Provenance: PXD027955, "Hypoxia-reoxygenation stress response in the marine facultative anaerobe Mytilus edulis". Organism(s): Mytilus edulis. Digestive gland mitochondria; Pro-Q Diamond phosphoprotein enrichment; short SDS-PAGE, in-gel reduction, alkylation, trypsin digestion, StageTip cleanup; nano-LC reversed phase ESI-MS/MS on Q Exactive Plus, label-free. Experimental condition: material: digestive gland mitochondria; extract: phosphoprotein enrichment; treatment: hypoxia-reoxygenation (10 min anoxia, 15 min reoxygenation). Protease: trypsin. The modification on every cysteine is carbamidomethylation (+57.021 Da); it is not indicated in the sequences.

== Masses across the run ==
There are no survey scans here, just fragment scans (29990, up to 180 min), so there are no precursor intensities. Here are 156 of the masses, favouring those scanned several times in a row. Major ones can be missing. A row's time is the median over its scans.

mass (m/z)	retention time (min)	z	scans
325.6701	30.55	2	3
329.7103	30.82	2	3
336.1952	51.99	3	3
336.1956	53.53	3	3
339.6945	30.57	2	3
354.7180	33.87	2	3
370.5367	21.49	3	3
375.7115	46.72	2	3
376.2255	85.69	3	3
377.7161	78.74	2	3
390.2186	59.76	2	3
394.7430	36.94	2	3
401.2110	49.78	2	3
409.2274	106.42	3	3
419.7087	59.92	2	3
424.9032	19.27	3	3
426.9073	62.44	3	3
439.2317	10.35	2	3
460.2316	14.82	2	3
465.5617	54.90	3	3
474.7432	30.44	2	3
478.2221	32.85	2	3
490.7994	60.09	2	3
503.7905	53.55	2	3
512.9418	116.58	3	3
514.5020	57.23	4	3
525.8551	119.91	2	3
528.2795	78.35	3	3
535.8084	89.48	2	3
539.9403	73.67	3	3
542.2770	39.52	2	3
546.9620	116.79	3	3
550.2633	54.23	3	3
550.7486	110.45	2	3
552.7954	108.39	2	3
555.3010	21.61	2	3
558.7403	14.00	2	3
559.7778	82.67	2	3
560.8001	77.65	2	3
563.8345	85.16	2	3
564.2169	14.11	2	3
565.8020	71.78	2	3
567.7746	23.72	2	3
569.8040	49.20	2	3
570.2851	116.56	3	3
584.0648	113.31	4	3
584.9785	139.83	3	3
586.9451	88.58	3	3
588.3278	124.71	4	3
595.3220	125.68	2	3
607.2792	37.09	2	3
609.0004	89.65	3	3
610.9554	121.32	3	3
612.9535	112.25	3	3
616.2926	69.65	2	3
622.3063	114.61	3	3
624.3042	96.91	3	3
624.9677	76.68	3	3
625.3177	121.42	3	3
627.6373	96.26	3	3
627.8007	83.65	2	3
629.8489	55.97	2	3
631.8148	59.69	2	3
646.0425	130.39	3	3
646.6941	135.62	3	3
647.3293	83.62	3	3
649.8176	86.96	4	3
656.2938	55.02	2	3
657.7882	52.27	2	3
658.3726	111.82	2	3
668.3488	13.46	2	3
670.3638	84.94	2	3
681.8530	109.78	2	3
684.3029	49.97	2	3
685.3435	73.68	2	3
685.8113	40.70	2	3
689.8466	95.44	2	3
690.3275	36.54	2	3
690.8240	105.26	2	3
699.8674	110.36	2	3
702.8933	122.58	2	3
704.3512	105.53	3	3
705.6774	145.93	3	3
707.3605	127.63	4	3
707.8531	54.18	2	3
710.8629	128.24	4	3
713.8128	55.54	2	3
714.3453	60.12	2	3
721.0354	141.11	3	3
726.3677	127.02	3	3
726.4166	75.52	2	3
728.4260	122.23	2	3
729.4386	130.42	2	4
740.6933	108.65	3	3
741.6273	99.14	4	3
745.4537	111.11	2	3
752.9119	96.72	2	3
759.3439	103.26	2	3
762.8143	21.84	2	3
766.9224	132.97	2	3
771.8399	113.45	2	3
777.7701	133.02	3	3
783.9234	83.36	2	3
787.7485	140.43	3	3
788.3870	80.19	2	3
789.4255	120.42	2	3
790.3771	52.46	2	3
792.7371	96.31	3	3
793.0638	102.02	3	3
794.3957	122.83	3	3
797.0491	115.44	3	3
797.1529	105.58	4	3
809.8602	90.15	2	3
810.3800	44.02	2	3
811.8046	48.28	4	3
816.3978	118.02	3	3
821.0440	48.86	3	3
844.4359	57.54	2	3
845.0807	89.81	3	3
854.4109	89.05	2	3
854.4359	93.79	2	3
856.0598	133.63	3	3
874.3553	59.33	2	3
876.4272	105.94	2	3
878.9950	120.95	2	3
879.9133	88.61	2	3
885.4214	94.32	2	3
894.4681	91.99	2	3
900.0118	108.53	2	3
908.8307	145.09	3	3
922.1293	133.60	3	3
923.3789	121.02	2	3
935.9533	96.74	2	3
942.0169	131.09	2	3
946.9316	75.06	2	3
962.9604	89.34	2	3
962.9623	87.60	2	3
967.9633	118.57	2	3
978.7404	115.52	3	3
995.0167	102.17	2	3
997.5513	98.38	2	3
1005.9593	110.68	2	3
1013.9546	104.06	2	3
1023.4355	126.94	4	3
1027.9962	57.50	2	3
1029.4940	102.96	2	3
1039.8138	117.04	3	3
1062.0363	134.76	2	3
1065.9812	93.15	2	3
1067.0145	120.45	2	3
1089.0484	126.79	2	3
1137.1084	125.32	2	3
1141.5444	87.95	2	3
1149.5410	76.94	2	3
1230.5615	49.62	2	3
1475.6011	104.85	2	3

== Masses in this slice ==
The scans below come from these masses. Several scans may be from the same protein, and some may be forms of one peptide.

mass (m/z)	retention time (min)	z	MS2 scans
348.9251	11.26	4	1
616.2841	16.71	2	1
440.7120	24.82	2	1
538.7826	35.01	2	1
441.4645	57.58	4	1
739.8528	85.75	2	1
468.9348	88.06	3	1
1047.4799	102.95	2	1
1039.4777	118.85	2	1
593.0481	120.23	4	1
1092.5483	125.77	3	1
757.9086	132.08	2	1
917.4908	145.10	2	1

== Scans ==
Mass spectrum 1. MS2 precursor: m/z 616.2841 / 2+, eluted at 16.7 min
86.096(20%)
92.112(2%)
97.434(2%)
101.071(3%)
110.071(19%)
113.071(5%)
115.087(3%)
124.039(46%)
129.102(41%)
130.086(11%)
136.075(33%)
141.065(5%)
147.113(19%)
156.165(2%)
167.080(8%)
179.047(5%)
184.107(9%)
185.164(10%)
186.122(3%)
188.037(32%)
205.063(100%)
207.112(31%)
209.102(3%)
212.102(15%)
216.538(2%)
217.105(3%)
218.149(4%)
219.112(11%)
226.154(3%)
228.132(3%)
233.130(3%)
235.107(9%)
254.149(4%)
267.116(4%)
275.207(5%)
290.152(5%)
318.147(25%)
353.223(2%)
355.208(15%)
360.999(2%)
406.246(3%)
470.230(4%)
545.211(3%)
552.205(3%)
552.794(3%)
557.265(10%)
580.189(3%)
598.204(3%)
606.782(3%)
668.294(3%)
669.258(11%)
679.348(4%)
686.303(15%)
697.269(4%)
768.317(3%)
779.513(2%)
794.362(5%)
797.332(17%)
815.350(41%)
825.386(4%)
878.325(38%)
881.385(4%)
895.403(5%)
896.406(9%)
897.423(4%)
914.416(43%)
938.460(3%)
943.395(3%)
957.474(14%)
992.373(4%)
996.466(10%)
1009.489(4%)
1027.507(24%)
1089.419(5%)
Peptide: GM[+15.9949]IVEESDHAK, very strong
Source protein: FARP2 (MEDL_32706, A0A8S3SE99)
Assigned peaks:
205.063 → b2
914.416 → y8
815.350 → y7
129.102 → y1-H2O
318.147 → b3
1027.507 → y9
86.096 → immonium L/I
147.113 → y1
110.071 → immonium H
797.332 → y7-H2O
355.208 → y3
686.303 → y6
130.086 → y1-NH3
557.265 → y5
896.406 → y8-H2O
141.065 → b2-CH4SO
290.152 → a3
254.149 → b3-CH4SO
1009.489 → y9-H2O
470.230 → y4
218.149 → y2
209.102 → int HA
668.294 → y6-H2O

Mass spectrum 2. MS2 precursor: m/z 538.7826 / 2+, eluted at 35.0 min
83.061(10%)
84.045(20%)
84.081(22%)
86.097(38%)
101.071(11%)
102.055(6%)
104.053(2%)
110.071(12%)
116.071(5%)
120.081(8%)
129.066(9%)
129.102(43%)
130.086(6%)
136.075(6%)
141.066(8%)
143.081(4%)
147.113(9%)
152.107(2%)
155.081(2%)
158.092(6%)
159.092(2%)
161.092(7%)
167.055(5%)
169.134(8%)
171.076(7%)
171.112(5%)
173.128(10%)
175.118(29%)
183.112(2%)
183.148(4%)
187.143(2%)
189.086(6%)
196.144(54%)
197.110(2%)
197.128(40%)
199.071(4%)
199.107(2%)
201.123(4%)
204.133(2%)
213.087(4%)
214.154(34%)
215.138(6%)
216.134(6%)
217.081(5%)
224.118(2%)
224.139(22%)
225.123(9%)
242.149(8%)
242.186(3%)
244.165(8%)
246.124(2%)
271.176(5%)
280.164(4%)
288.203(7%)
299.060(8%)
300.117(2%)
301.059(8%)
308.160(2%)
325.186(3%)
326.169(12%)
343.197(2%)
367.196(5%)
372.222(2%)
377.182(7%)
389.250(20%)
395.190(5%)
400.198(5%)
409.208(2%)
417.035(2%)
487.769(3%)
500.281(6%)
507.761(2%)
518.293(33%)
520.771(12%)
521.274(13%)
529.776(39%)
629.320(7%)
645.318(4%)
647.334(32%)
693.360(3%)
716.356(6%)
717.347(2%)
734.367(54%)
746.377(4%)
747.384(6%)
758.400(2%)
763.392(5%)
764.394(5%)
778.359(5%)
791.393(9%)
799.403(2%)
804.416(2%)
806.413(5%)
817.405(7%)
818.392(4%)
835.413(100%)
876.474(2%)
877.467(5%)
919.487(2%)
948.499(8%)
Peptide: QLTSEETIR, very strong
Source protein: Lysosomal dipeptide transporter MFSD1 (MEDL_67187, A0A8S3VDZ9)
Assigned peaks:
835.413 → y7
734.367 → y6
197.128 → int LT-H2O
529.776 → precursor-H2O(2+)
86.097 → immonium L/I
214.154 → a2
518.293 → y4
647.334 → y5
175.118 → y1
224.139 → b2-H2O
389.250 → y3
84.045 → immonium E-H2O
326.169 → b3-NH3
101.071 → a1
225.123 → b2-NH3
948.499 → y8
242.149 → b2
161.092 → int TS-CO
288.203 → y2
817.405 → y7-H2O
171.076 → int TS-H2O
629.320 → y5-H2O
102.055 → immonium E
189.086 → int TS
500.281 → y4-H2O
158.092 → y1-NH3
716.356 → y6-H2O
215.138 → int LT
271.176 → y2-NH3
217.081 → int SE
199.071 → int SE-H2O
818.392 → y7-NH3
325.186 → b3-H2O
409.208 → y7-H2O(2+)
372.222 → y3-NH3
187.143 → int LT-CO
343.197 → b3

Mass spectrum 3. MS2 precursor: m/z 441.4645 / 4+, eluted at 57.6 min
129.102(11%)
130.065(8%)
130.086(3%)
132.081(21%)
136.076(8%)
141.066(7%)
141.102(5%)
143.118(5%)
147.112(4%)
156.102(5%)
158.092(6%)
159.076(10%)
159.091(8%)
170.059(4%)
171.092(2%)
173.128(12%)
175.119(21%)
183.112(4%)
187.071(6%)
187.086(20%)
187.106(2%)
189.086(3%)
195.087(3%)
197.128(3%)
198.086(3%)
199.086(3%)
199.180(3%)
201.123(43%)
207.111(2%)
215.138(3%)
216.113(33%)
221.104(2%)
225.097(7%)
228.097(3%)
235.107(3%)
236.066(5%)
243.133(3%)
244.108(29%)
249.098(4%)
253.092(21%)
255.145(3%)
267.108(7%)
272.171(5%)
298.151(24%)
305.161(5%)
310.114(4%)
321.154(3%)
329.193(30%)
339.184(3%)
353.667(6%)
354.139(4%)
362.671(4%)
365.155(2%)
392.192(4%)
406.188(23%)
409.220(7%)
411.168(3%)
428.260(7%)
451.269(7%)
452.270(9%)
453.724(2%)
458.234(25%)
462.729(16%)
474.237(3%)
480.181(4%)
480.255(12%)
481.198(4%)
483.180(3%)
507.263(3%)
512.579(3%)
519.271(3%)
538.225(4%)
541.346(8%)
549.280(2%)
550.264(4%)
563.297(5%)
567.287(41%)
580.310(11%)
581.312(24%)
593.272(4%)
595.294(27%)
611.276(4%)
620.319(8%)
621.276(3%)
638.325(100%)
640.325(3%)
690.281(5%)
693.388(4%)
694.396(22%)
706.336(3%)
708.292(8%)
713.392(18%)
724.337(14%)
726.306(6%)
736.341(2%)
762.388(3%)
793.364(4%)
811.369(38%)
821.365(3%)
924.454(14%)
Peptide: DIDHGTSILSEHEGPR, very strong
Source protein: FARP2 (MEDL_32706, A0A8S3SE99)
Assigned peaks:
201.123 → a2
811.369 → y7
329.193 → y3
595.294 → y5
458.234 → y4
298.151 → y5(2+)
406.188 → y7(2+)
175.119 → y1
462.729 → y8(2+)
724.337 → y6
924.454 → y8
708.292 → b7-H2O
726.306 → b7
158.092 → y1-NH3
353.667 → y6-H2O(2+)
272.171 → y2
481.198 → b4
310.114 → int DHG
538.225 → b5
362.671 → y6(2+)
793.364 → y7-H2O
354.139 → int SEH
519.271 → y9(2+)
483.180 → int SEHE
255.145 → y2-NH3
453.724 → y8-H2O(2+)

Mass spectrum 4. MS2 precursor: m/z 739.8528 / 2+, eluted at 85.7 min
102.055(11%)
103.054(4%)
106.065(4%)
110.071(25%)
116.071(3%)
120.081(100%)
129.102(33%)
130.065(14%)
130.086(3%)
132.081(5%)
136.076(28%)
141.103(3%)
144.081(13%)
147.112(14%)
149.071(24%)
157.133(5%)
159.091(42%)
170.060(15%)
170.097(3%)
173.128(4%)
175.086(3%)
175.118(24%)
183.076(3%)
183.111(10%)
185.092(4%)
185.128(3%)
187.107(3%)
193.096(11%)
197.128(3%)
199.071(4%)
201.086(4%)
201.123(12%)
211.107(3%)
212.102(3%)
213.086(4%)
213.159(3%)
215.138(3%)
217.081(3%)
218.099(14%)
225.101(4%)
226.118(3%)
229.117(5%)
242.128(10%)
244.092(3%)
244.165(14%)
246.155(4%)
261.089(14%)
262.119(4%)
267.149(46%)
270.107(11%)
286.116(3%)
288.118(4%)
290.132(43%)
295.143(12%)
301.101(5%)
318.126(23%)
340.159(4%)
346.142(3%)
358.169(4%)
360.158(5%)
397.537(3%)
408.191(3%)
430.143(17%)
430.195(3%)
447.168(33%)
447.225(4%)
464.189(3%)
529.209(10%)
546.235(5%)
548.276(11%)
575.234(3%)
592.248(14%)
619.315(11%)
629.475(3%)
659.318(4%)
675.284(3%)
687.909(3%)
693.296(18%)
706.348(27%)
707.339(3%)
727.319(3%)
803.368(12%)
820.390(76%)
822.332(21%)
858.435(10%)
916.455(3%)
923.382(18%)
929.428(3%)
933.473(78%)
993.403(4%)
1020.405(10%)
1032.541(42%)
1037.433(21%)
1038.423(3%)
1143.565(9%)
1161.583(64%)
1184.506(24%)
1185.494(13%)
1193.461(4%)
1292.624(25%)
Peptide: WMEVINSATNSAR, strong
Source protein: FARP2 (MEDL_32706, A0A8S3SE99)
Assigned peaks:
933.473 → y9
820.390 → y8
1161.583 → y11
290.132 → a2
159.091 → immonium W
1032.541 → y10
447.168 → b3
706.348 → y7
1292.624 → y12
175.118 → y1
318.126 → b2
261.089 → int ME
201.123 → int EV-CO
803.368 → y8-NH3
102.055 → immonium E
619.315 → y6
548.276 → y5
1143.565 → y11-H2O
360.158 → int MEV
229.117 → int EV
546.235 → b4
659.318 → b5
447.225 → y4
246.155 → y2
213.159 → int VI
211.107 → int EV-H2O
Apparently also in the isolation window: FFFNTETGACER [z=2] - b2 295.143, y3 464.189, y5 592.248, y6 693.296, y8 923.382, y9 1037.433

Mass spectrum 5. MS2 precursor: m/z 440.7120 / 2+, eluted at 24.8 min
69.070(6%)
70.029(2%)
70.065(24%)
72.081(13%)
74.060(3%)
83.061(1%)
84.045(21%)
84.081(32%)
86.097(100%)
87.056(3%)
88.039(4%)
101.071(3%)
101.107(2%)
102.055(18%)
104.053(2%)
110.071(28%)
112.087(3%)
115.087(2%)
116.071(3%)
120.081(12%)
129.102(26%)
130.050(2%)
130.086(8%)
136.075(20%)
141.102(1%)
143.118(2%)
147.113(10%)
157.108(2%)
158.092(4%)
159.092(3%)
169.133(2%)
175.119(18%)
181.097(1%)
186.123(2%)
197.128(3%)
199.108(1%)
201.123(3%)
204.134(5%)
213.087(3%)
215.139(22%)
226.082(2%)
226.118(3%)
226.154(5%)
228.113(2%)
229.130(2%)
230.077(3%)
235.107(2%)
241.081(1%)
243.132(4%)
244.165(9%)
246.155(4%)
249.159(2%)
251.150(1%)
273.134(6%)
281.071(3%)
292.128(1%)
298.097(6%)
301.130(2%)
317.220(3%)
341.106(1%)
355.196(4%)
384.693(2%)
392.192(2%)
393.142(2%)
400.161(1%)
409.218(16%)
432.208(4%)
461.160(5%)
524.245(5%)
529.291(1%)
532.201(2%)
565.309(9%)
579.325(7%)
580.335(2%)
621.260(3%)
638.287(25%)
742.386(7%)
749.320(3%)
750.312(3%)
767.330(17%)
Peptide: IENDYAR, very strong
Source protein: ENPP1_3 (MEDL_11298, A0A8S3QI48)
Assigned peaks:
86.097 → immonium L/I
638.287 → y5
215.139 → a2
84.045 → immonium E-H2O
136.075 → immonium Y
102.055 → immonium E
175.119 → y1
767.330 → y6
409.218 → y3
524.245 → y4
243.132 → b2
88.039 → immonium D
246.155 → y2
158.092 → y1-NH3
87.056 → immonium N
621.260 → y5-NH3
112.087 → immonium R-NH3
749.320 → y6-H2O
230.077 → int ND
235.107 → int YA
229.130 → y2-NH3
157.108 → y1-H2O
392.192 → y3-NH3
393.142 → int NDY

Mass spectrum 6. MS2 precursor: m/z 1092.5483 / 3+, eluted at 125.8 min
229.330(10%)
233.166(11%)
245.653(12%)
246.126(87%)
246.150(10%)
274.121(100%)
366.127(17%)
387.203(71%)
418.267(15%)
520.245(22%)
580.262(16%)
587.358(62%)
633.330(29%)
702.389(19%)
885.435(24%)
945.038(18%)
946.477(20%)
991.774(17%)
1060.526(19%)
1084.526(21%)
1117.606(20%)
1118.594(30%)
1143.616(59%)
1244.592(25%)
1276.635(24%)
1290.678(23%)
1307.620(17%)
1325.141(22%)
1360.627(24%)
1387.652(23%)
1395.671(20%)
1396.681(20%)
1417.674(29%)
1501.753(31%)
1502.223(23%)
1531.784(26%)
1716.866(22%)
Peptide: CILVAASSQEEKDKWIEDLNEAIISSGNR, strong
Source protein: FARP2 (MEDL_32706, A0A8S3SE99)
Assigned peaks:
274.121 → b2
246.126 → a2
387.203 → b3
1501.753 → y27(2+)
633.330 → y6
1417.674 → y13
1716.866 → y15
520.245 → y5
946.477 → y9
1395.671 → y25(2+)
1060.526 → y10

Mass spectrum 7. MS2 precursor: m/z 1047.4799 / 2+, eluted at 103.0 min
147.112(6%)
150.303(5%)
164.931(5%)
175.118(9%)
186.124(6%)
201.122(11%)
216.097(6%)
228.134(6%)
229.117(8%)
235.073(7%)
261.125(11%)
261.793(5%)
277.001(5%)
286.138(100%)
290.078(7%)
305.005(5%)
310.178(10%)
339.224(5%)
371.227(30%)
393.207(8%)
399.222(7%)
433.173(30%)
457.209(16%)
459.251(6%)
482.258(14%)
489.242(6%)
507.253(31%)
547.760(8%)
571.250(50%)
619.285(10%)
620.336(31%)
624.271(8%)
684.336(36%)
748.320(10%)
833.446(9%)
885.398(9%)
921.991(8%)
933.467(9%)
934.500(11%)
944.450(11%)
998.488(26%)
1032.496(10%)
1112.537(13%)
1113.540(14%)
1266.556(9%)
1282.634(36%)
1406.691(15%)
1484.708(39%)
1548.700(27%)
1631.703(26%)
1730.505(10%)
Peptide: IGDIM[+15.9949]SDSFNTNVLNM[+15.9949]YK, very strong
Source protein: FARP2 (MEDL_32706, A0A8S3SE99)
Assigned peaks:
286.138 → b3
571.250 → y4
684.336 → y5
1282.634 → y11-CH4SO
507.253 → y4-CH4SO
620.336 → y5-CH4SO
433.173 → int GDIM[+15.9949]
371.227 → a4
1548.700 → y13
998.488 → y8
457.209 → y3
482.258 → b5-CH4SO
1113.540 → y9 13C
1112.537 → y9
934.500 → y8-CH4SO
748.320 → b7
310.178 → y2
833.446 → y7-CH4SO
399.222 → b4
147.112 → y1

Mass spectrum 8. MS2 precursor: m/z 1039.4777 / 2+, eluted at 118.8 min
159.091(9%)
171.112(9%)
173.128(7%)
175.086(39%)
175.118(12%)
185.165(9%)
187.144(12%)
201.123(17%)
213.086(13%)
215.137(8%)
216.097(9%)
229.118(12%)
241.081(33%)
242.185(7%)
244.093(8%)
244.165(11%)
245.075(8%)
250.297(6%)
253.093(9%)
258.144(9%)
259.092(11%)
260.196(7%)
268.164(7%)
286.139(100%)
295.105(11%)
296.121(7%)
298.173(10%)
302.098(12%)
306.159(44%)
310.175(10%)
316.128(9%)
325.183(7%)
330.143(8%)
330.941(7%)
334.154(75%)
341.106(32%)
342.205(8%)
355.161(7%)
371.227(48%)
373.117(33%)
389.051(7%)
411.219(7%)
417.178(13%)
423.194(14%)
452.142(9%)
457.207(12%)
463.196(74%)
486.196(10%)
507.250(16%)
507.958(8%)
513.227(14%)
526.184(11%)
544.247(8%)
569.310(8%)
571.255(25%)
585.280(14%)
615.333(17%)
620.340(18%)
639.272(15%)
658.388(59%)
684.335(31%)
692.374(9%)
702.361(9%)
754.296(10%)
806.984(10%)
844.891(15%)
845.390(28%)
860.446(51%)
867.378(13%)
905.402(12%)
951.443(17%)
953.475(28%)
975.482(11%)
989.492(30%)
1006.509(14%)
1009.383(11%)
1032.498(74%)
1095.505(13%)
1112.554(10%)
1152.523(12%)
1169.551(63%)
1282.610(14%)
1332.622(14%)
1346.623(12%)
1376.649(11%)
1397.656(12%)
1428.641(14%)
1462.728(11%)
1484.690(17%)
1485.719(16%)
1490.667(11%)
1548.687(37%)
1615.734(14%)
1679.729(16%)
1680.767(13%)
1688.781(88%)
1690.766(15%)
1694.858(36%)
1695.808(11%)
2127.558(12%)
Relative to scan 7, the neutral mass is about 16.00 Da lighter. Recurring here: that scan's b3, y2, y3, y4, y5, y9 and y13.
Peptide: IGDIMSDSFNTNVLNM[+15.9949]YK, very strong
Source protein: FARP2 (MEDL_32706, A0A8S3SE99)
Assigned peaks:
286.139 → b3
1548.687 → y13
684.335 → y5
571.255 → y4
620.340 → y5-CH4SO
1484.690 → y13-CH4SO
507.250 → y4-CH4SO
1679.729 → y14
1615.734 → y14-CH4SO
1095.505 → y9-NH3
1346.623 → y11
1397.656 → y12-CH4SO
457.207 → y3
1490.667 → b14-NH3
310.175 → y2
1112.554 → y9
171.112 → b2
258.144 → a3

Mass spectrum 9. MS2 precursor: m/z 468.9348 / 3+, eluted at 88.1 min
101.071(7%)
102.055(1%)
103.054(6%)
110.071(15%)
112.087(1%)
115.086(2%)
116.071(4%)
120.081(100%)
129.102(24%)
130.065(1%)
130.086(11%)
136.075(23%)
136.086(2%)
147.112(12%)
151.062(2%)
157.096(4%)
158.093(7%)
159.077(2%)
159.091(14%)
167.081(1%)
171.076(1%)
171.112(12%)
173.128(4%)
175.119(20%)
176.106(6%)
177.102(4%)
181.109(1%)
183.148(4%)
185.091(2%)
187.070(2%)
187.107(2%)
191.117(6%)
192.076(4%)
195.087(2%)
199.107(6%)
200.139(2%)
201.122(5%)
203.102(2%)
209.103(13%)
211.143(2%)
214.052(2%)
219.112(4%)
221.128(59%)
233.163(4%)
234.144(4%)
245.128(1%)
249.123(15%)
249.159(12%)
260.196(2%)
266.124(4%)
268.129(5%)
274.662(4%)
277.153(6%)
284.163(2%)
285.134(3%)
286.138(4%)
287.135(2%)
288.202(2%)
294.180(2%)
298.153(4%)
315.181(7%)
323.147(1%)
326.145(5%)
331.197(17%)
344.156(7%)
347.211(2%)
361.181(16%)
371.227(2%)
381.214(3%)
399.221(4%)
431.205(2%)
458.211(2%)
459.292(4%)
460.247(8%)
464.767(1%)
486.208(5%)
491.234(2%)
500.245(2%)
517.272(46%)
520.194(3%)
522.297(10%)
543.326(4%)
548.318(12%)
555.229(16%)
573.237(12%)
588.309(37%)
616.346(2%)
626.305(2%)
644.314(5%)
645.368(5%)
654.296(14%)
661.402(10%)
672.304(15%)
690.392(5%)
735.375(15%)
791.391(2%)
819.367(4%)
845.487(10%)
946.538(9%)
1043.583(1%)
Peptide: TFLPTSLWKPSK, very strong
Source protein: ENPP1_3 (MEDL_11298, A0A8S3QI48)
Assigned peaks:
120.081 → immonium F
221.128 → a2
129.102 → y1-H2O
331.197 → y3
249.123 → b2
159.091 → immonium W
147.112 → y1
130.086 → y1-NH3
845.487 → y7
522.297 → y9(2+)
946.538 → y8
268.129 → int PTS-H2O
645.368 → y5
459.292 → y4
157.096 → y3-H2O(2+)
234.144 → y2
286.138 → int PTS
399.221 → int LPTS
464.767 → y8-H2O(2+)
1043.583 → y9

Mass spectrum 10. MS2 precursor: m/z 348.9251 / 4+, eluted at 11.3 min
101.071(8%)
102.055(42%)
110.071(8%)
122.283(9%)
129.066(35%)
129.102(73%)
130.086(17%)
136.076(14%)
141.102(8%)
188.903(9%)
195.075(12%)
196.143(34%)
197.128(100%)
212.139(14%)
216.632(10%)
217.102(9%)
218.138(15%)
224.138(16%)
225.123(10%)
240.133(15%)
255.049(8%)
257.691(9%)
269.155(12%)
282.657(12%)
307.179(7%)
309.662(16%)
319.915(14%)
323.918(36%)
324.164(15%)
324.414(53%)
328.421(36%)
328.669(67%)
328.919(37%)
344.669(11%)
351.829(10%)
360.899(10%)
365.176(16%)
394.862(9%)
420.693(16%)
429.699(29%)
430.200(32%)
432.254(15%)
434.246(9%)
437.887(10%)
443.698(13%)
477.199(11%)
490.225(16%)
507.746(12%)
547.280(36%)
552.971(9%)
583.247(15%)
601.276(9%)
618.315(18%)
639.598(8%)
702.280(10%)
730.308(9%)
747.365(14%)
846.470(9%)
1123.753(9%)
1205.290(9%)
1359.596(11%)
Peptide: QIM[+15.9949]KEEADREK, strong
Source protein: Lysosomal dipeptide transporter MFSD1 (MEDL_67187, A0A8S3VDZ9)
Assigned peaks:
129.102 → y1-H2O
102.055 → immonium E
547.280 → y4
430.200 → y7-NH3(2+)
429.699 → y7-H2O(2+)
618.315 → y5
130.086 → y1-NH3
224.138 → b2-H2O
309.662 → y5(2+)
365.176 → y6-H2O(2+)
432.254 → y3
747.365 → y6
344.669 → precursor-NH3(4+)
225.123 → b2-NH3
216.632 → y3(2+)
101.071 → a1

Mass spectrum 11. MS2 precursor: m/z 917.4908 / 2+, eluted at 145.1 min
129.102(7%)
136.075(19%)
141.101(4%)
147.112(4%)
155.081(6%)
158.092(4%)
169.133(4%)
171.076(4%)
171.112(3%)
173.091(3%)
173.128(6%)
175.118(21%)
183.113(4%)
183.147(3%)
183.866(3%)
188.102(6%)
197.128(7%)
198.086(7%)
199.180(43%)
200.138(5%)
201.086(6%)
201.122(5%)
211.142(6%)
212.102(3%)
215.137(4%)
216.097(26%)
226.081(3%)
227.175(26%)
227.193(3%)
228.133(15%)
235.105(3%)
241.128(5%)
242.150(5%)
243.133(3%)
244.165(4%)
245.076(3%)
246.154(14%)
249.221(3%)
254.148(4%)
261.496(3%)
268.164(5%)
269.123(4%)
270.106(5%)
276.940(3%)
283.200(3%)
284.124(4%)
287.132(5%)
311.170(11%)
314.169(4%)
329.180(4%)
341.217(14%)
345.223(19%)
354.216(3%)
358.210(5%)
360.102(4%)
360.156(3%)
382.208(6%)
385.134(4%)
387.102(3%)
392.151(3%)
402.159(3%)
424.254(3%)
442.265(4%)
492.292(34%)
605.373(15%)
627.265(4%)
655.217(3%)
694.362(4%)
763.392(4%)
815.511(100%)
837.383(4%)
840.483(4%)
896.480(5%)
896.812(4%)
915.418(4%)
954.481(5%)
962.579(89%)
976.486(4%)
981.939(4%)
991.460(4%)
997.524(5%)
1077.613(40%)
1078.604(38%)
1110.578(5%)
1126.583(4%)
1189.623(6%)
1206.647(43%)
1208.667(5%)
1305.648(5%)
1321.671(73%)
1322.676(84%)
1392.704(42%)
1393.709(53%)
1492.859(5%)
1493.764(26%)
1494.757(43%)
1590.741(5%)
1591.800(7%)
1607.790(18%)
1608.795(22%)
Peptide: LLNTADEDFPLLFVAR, very strong
Source protein: SID1 transmembrane family member 2,SID1 transmembrane family member 1 (MEDL_66619, A0A8S3VMX6)
Assigned peaks:
815.511 → y7
962.579 → y8
1322.676 → y11 13C
1321.671 → y11
1393.709 → y12 13C
1494.757 → y13 13C
1206.647 → y10
199.180 → a2
1392.704 → y12
1077.613 → y9
492.292 → y4
227.175 → b2
1493.764 → y13
216.097 → int NT
1608.795 → y14 13C
175.118 → y1
345.223 → y3
1607.790 → y14
605.373 → y5
228.133 → int LN
246.154 → y2
341.217 → b3
311.170 → int LNT-H2O
198.086 → int NT-H2O
188.102 → int NT-CO
155.081 → int TA-H2O
1189.623 → y10-NH3
211.142 → int PL
358.210 → int FPL
287.132 → int NTA
200.138 → int LN-CO
360.102 → int DED
158.092 → y1-NH3
442.265 → b4
269.123 → int NTA-H2O
329.180 → int LNT
183.147 → int PL-CO
171.112 → int VA
402.159 → int NTAD
424.254 → b4-H2O
360.156 → int DFP
173.091 → int TA
245.076 → int DE

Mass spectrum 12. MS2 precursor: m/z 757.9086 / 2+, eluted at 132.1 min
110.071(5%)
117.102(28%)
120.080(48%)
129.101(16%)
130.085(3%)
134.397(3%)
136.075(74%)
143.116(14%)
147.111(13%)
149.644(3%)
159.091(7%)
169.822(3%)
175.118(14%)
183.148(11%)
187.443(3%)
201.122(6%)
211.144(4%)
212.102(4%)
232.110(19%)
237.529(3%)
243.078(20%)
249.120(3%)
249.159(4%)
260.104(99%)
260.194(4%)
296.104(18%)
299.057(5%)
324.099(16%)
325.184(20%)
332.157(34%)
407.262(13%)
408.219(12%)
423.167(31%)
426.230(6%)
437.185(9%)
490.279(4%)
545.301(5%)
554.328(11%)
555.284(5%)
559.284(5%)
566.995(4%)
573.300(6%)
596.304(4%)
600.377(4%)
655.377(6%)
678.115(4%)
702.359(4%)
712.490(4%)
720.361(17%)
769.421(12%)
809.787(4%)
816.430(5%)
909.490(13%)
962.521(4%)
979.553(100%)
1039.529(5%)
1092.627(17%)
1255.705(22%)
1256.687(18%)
Peptide: VCYLPLNTFFLK, very strong
Source protein: FARP2 (MEDL_32706, A0A8S3SE99)
Assigned peaks:
979.553 → y8
260.104 → b2
136.075 → immonium Y
120.080 → immonium F
423.167 → b3
1255.705 → y10
325.184 → int PLN
232.110 → a2
296.104 → int CY-CO
1092.627 → y9
720.361 → int PLNTFF
129.101 → y1-H2O
324.099 → int CY
407.262 → y3
147.111 → y1
769.421 → y6
183.148 → int LP-CO
554.328 → y4
573.300 → int PLNTF
655.377 → y5
426.230 → int PLNT
962.521 → y8-NH3
490.279 → y8(2+)
211.144 → int LP
260.194 → y2
249.120 → int TF
130.085 → y1-NH3

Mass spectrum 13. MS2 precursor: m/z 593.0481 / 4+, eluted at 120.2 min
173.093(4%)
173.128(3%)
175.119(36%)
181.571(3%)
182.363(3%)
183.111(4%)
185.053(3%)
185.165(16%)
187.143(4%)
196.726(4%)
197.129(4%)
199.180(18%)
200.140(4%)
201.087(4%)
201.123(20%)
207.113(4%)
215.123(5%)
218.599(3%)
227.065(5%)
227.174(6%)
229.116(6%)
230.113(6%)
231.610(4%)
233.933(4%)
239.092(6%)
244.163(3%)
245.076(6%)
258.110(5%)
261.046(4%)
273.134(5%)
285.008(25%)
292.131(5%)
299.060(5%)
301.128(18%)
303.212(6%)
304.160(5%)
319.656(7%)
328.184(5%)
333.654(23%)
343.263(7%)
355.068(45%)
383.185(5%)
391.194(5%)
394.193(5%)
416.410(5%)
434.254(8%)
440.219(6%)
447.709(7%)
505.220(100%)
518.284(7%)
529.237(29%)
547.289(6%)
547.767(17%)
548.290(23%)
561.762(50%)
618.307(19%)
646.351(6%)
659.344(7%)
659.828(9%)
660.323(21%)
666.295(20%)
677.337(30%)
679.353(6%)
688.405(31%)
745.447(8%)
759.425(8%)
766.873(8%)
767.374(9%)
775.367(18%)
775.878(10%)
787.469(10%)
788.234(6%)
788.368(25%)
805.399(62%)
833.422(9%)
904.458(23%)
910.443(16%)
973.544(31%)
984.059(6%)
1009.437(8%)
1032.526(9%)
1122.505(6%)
Peptide: HYIDHVEDLLTQVQENMKR as its M+1 isotope, very strong
Source protein: FARP2 (MEDL_32706, A0A8S3SE99)
Assigned peaks:
505.220 → b8(2+)
805.399 → y6
561.762 → b9(2+)
175.119 → y1
677.337 → y5
529.237 → b4
788.368 → y6-NH3
548.290 → y4
904.458 → y7
333.654 → b5(2+)
660.323 → y5-NH3
666.295 → b5
201.123 → int ID-CO
618.307 → b10(2+)
199.180 → int LL-CO
301.128 → b2
659.828 → b11-H2O(2+)
1032.526 → y8
1009.437 → b8
434.254 → y3
447.709 → b7(2+)
245.076 → int ED
303.212 → y2
1122.505 → b9
230.113 → int TQ
227.174 → int LL
229.116 → int ID
383.185 → b6(2+)
258.110 → int QE
394.193 → y6-H2O(2+)
273.134 → a2
227.065 → int ED-H2O

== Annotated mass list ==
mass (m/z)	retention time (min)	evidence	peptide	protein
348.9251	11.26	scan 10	QIM[+15.9949]KEEADREK	Lysosomal dipeptide transporter MFSD1 (A0A8S3VDZ9)
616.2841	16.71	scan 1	GM[+15.9949]IVEESDHAK	FARP2 (A0A8S3SE99)
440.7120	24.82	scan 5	IENDYAR	ENPP1_3 (A0A8S3QI48)
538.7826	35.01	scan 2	QLTSEETIR	Lysosomal dipeptide transporter MFSD1 (A0A8S3VDZ9)
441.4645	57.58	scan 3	DIDHGTSILSEHEGPR	FARP2 (A0A8S3SE99)
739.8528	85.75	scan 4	WMEVINSATNSAR	FARP2 (A0A8S3SE99)
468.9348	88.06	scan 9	TFLPTSLWKPSK	ENPP1_3 (A0A8S3QI48)
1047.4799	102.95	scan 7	IGDIM[+15.9949]SDSFNTNVLNM[+15.9949]YK	FARP2 (A0A8S3SE99)
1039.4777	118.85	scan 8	IGDIMSDSFNTNVLNM[+15.9949]YK	FARP2 (A0A8S3SE99)
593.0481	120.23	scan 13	HYIDHVEDLLTQVQENMKR as its M+1 isotope	FARP2 (A0A8S3SE99)
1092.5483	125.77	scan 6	CILVAASSQEEKDKWIEDLNEAIISSGNR	FARP2 (A0A8S3SE99)
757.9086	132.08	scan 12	VCYLPLNTFFLK	FARP2 (A0A8S3SE99)
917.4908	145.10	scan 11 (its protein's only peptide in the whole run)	LLNTADEDFPLLFVAR	SID1 transmembrane family member 2,SID1 transmembrane family member 1 (A0A8S3VMX6) (rests on one peptide)

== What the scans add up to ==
- Scans 1, 3, 4, 6, 7, 8, 12 and 13: 7 peptides of FARP2 (MEDL_32706, A0A8S3SE99). These scans cover residues 33-48, 160-196, 212-223, 324-334, 349-377 and 529-541 of its 555 residues.
- Scans 2 and 10: 2 peptides of Lysosomal dipeptide transporter MFSD1 (MEDL_67187, A0A8S3VDZ9). These scans cover residues 241-249 and 442-452 of its 460 residues.
- Scans 5 and 9: 2 peptides of ENPP1_3 (MEDL_11298, A0A8S3QI48). These scans cover residues 743-754 and 1022-1028 of its 2669 residues.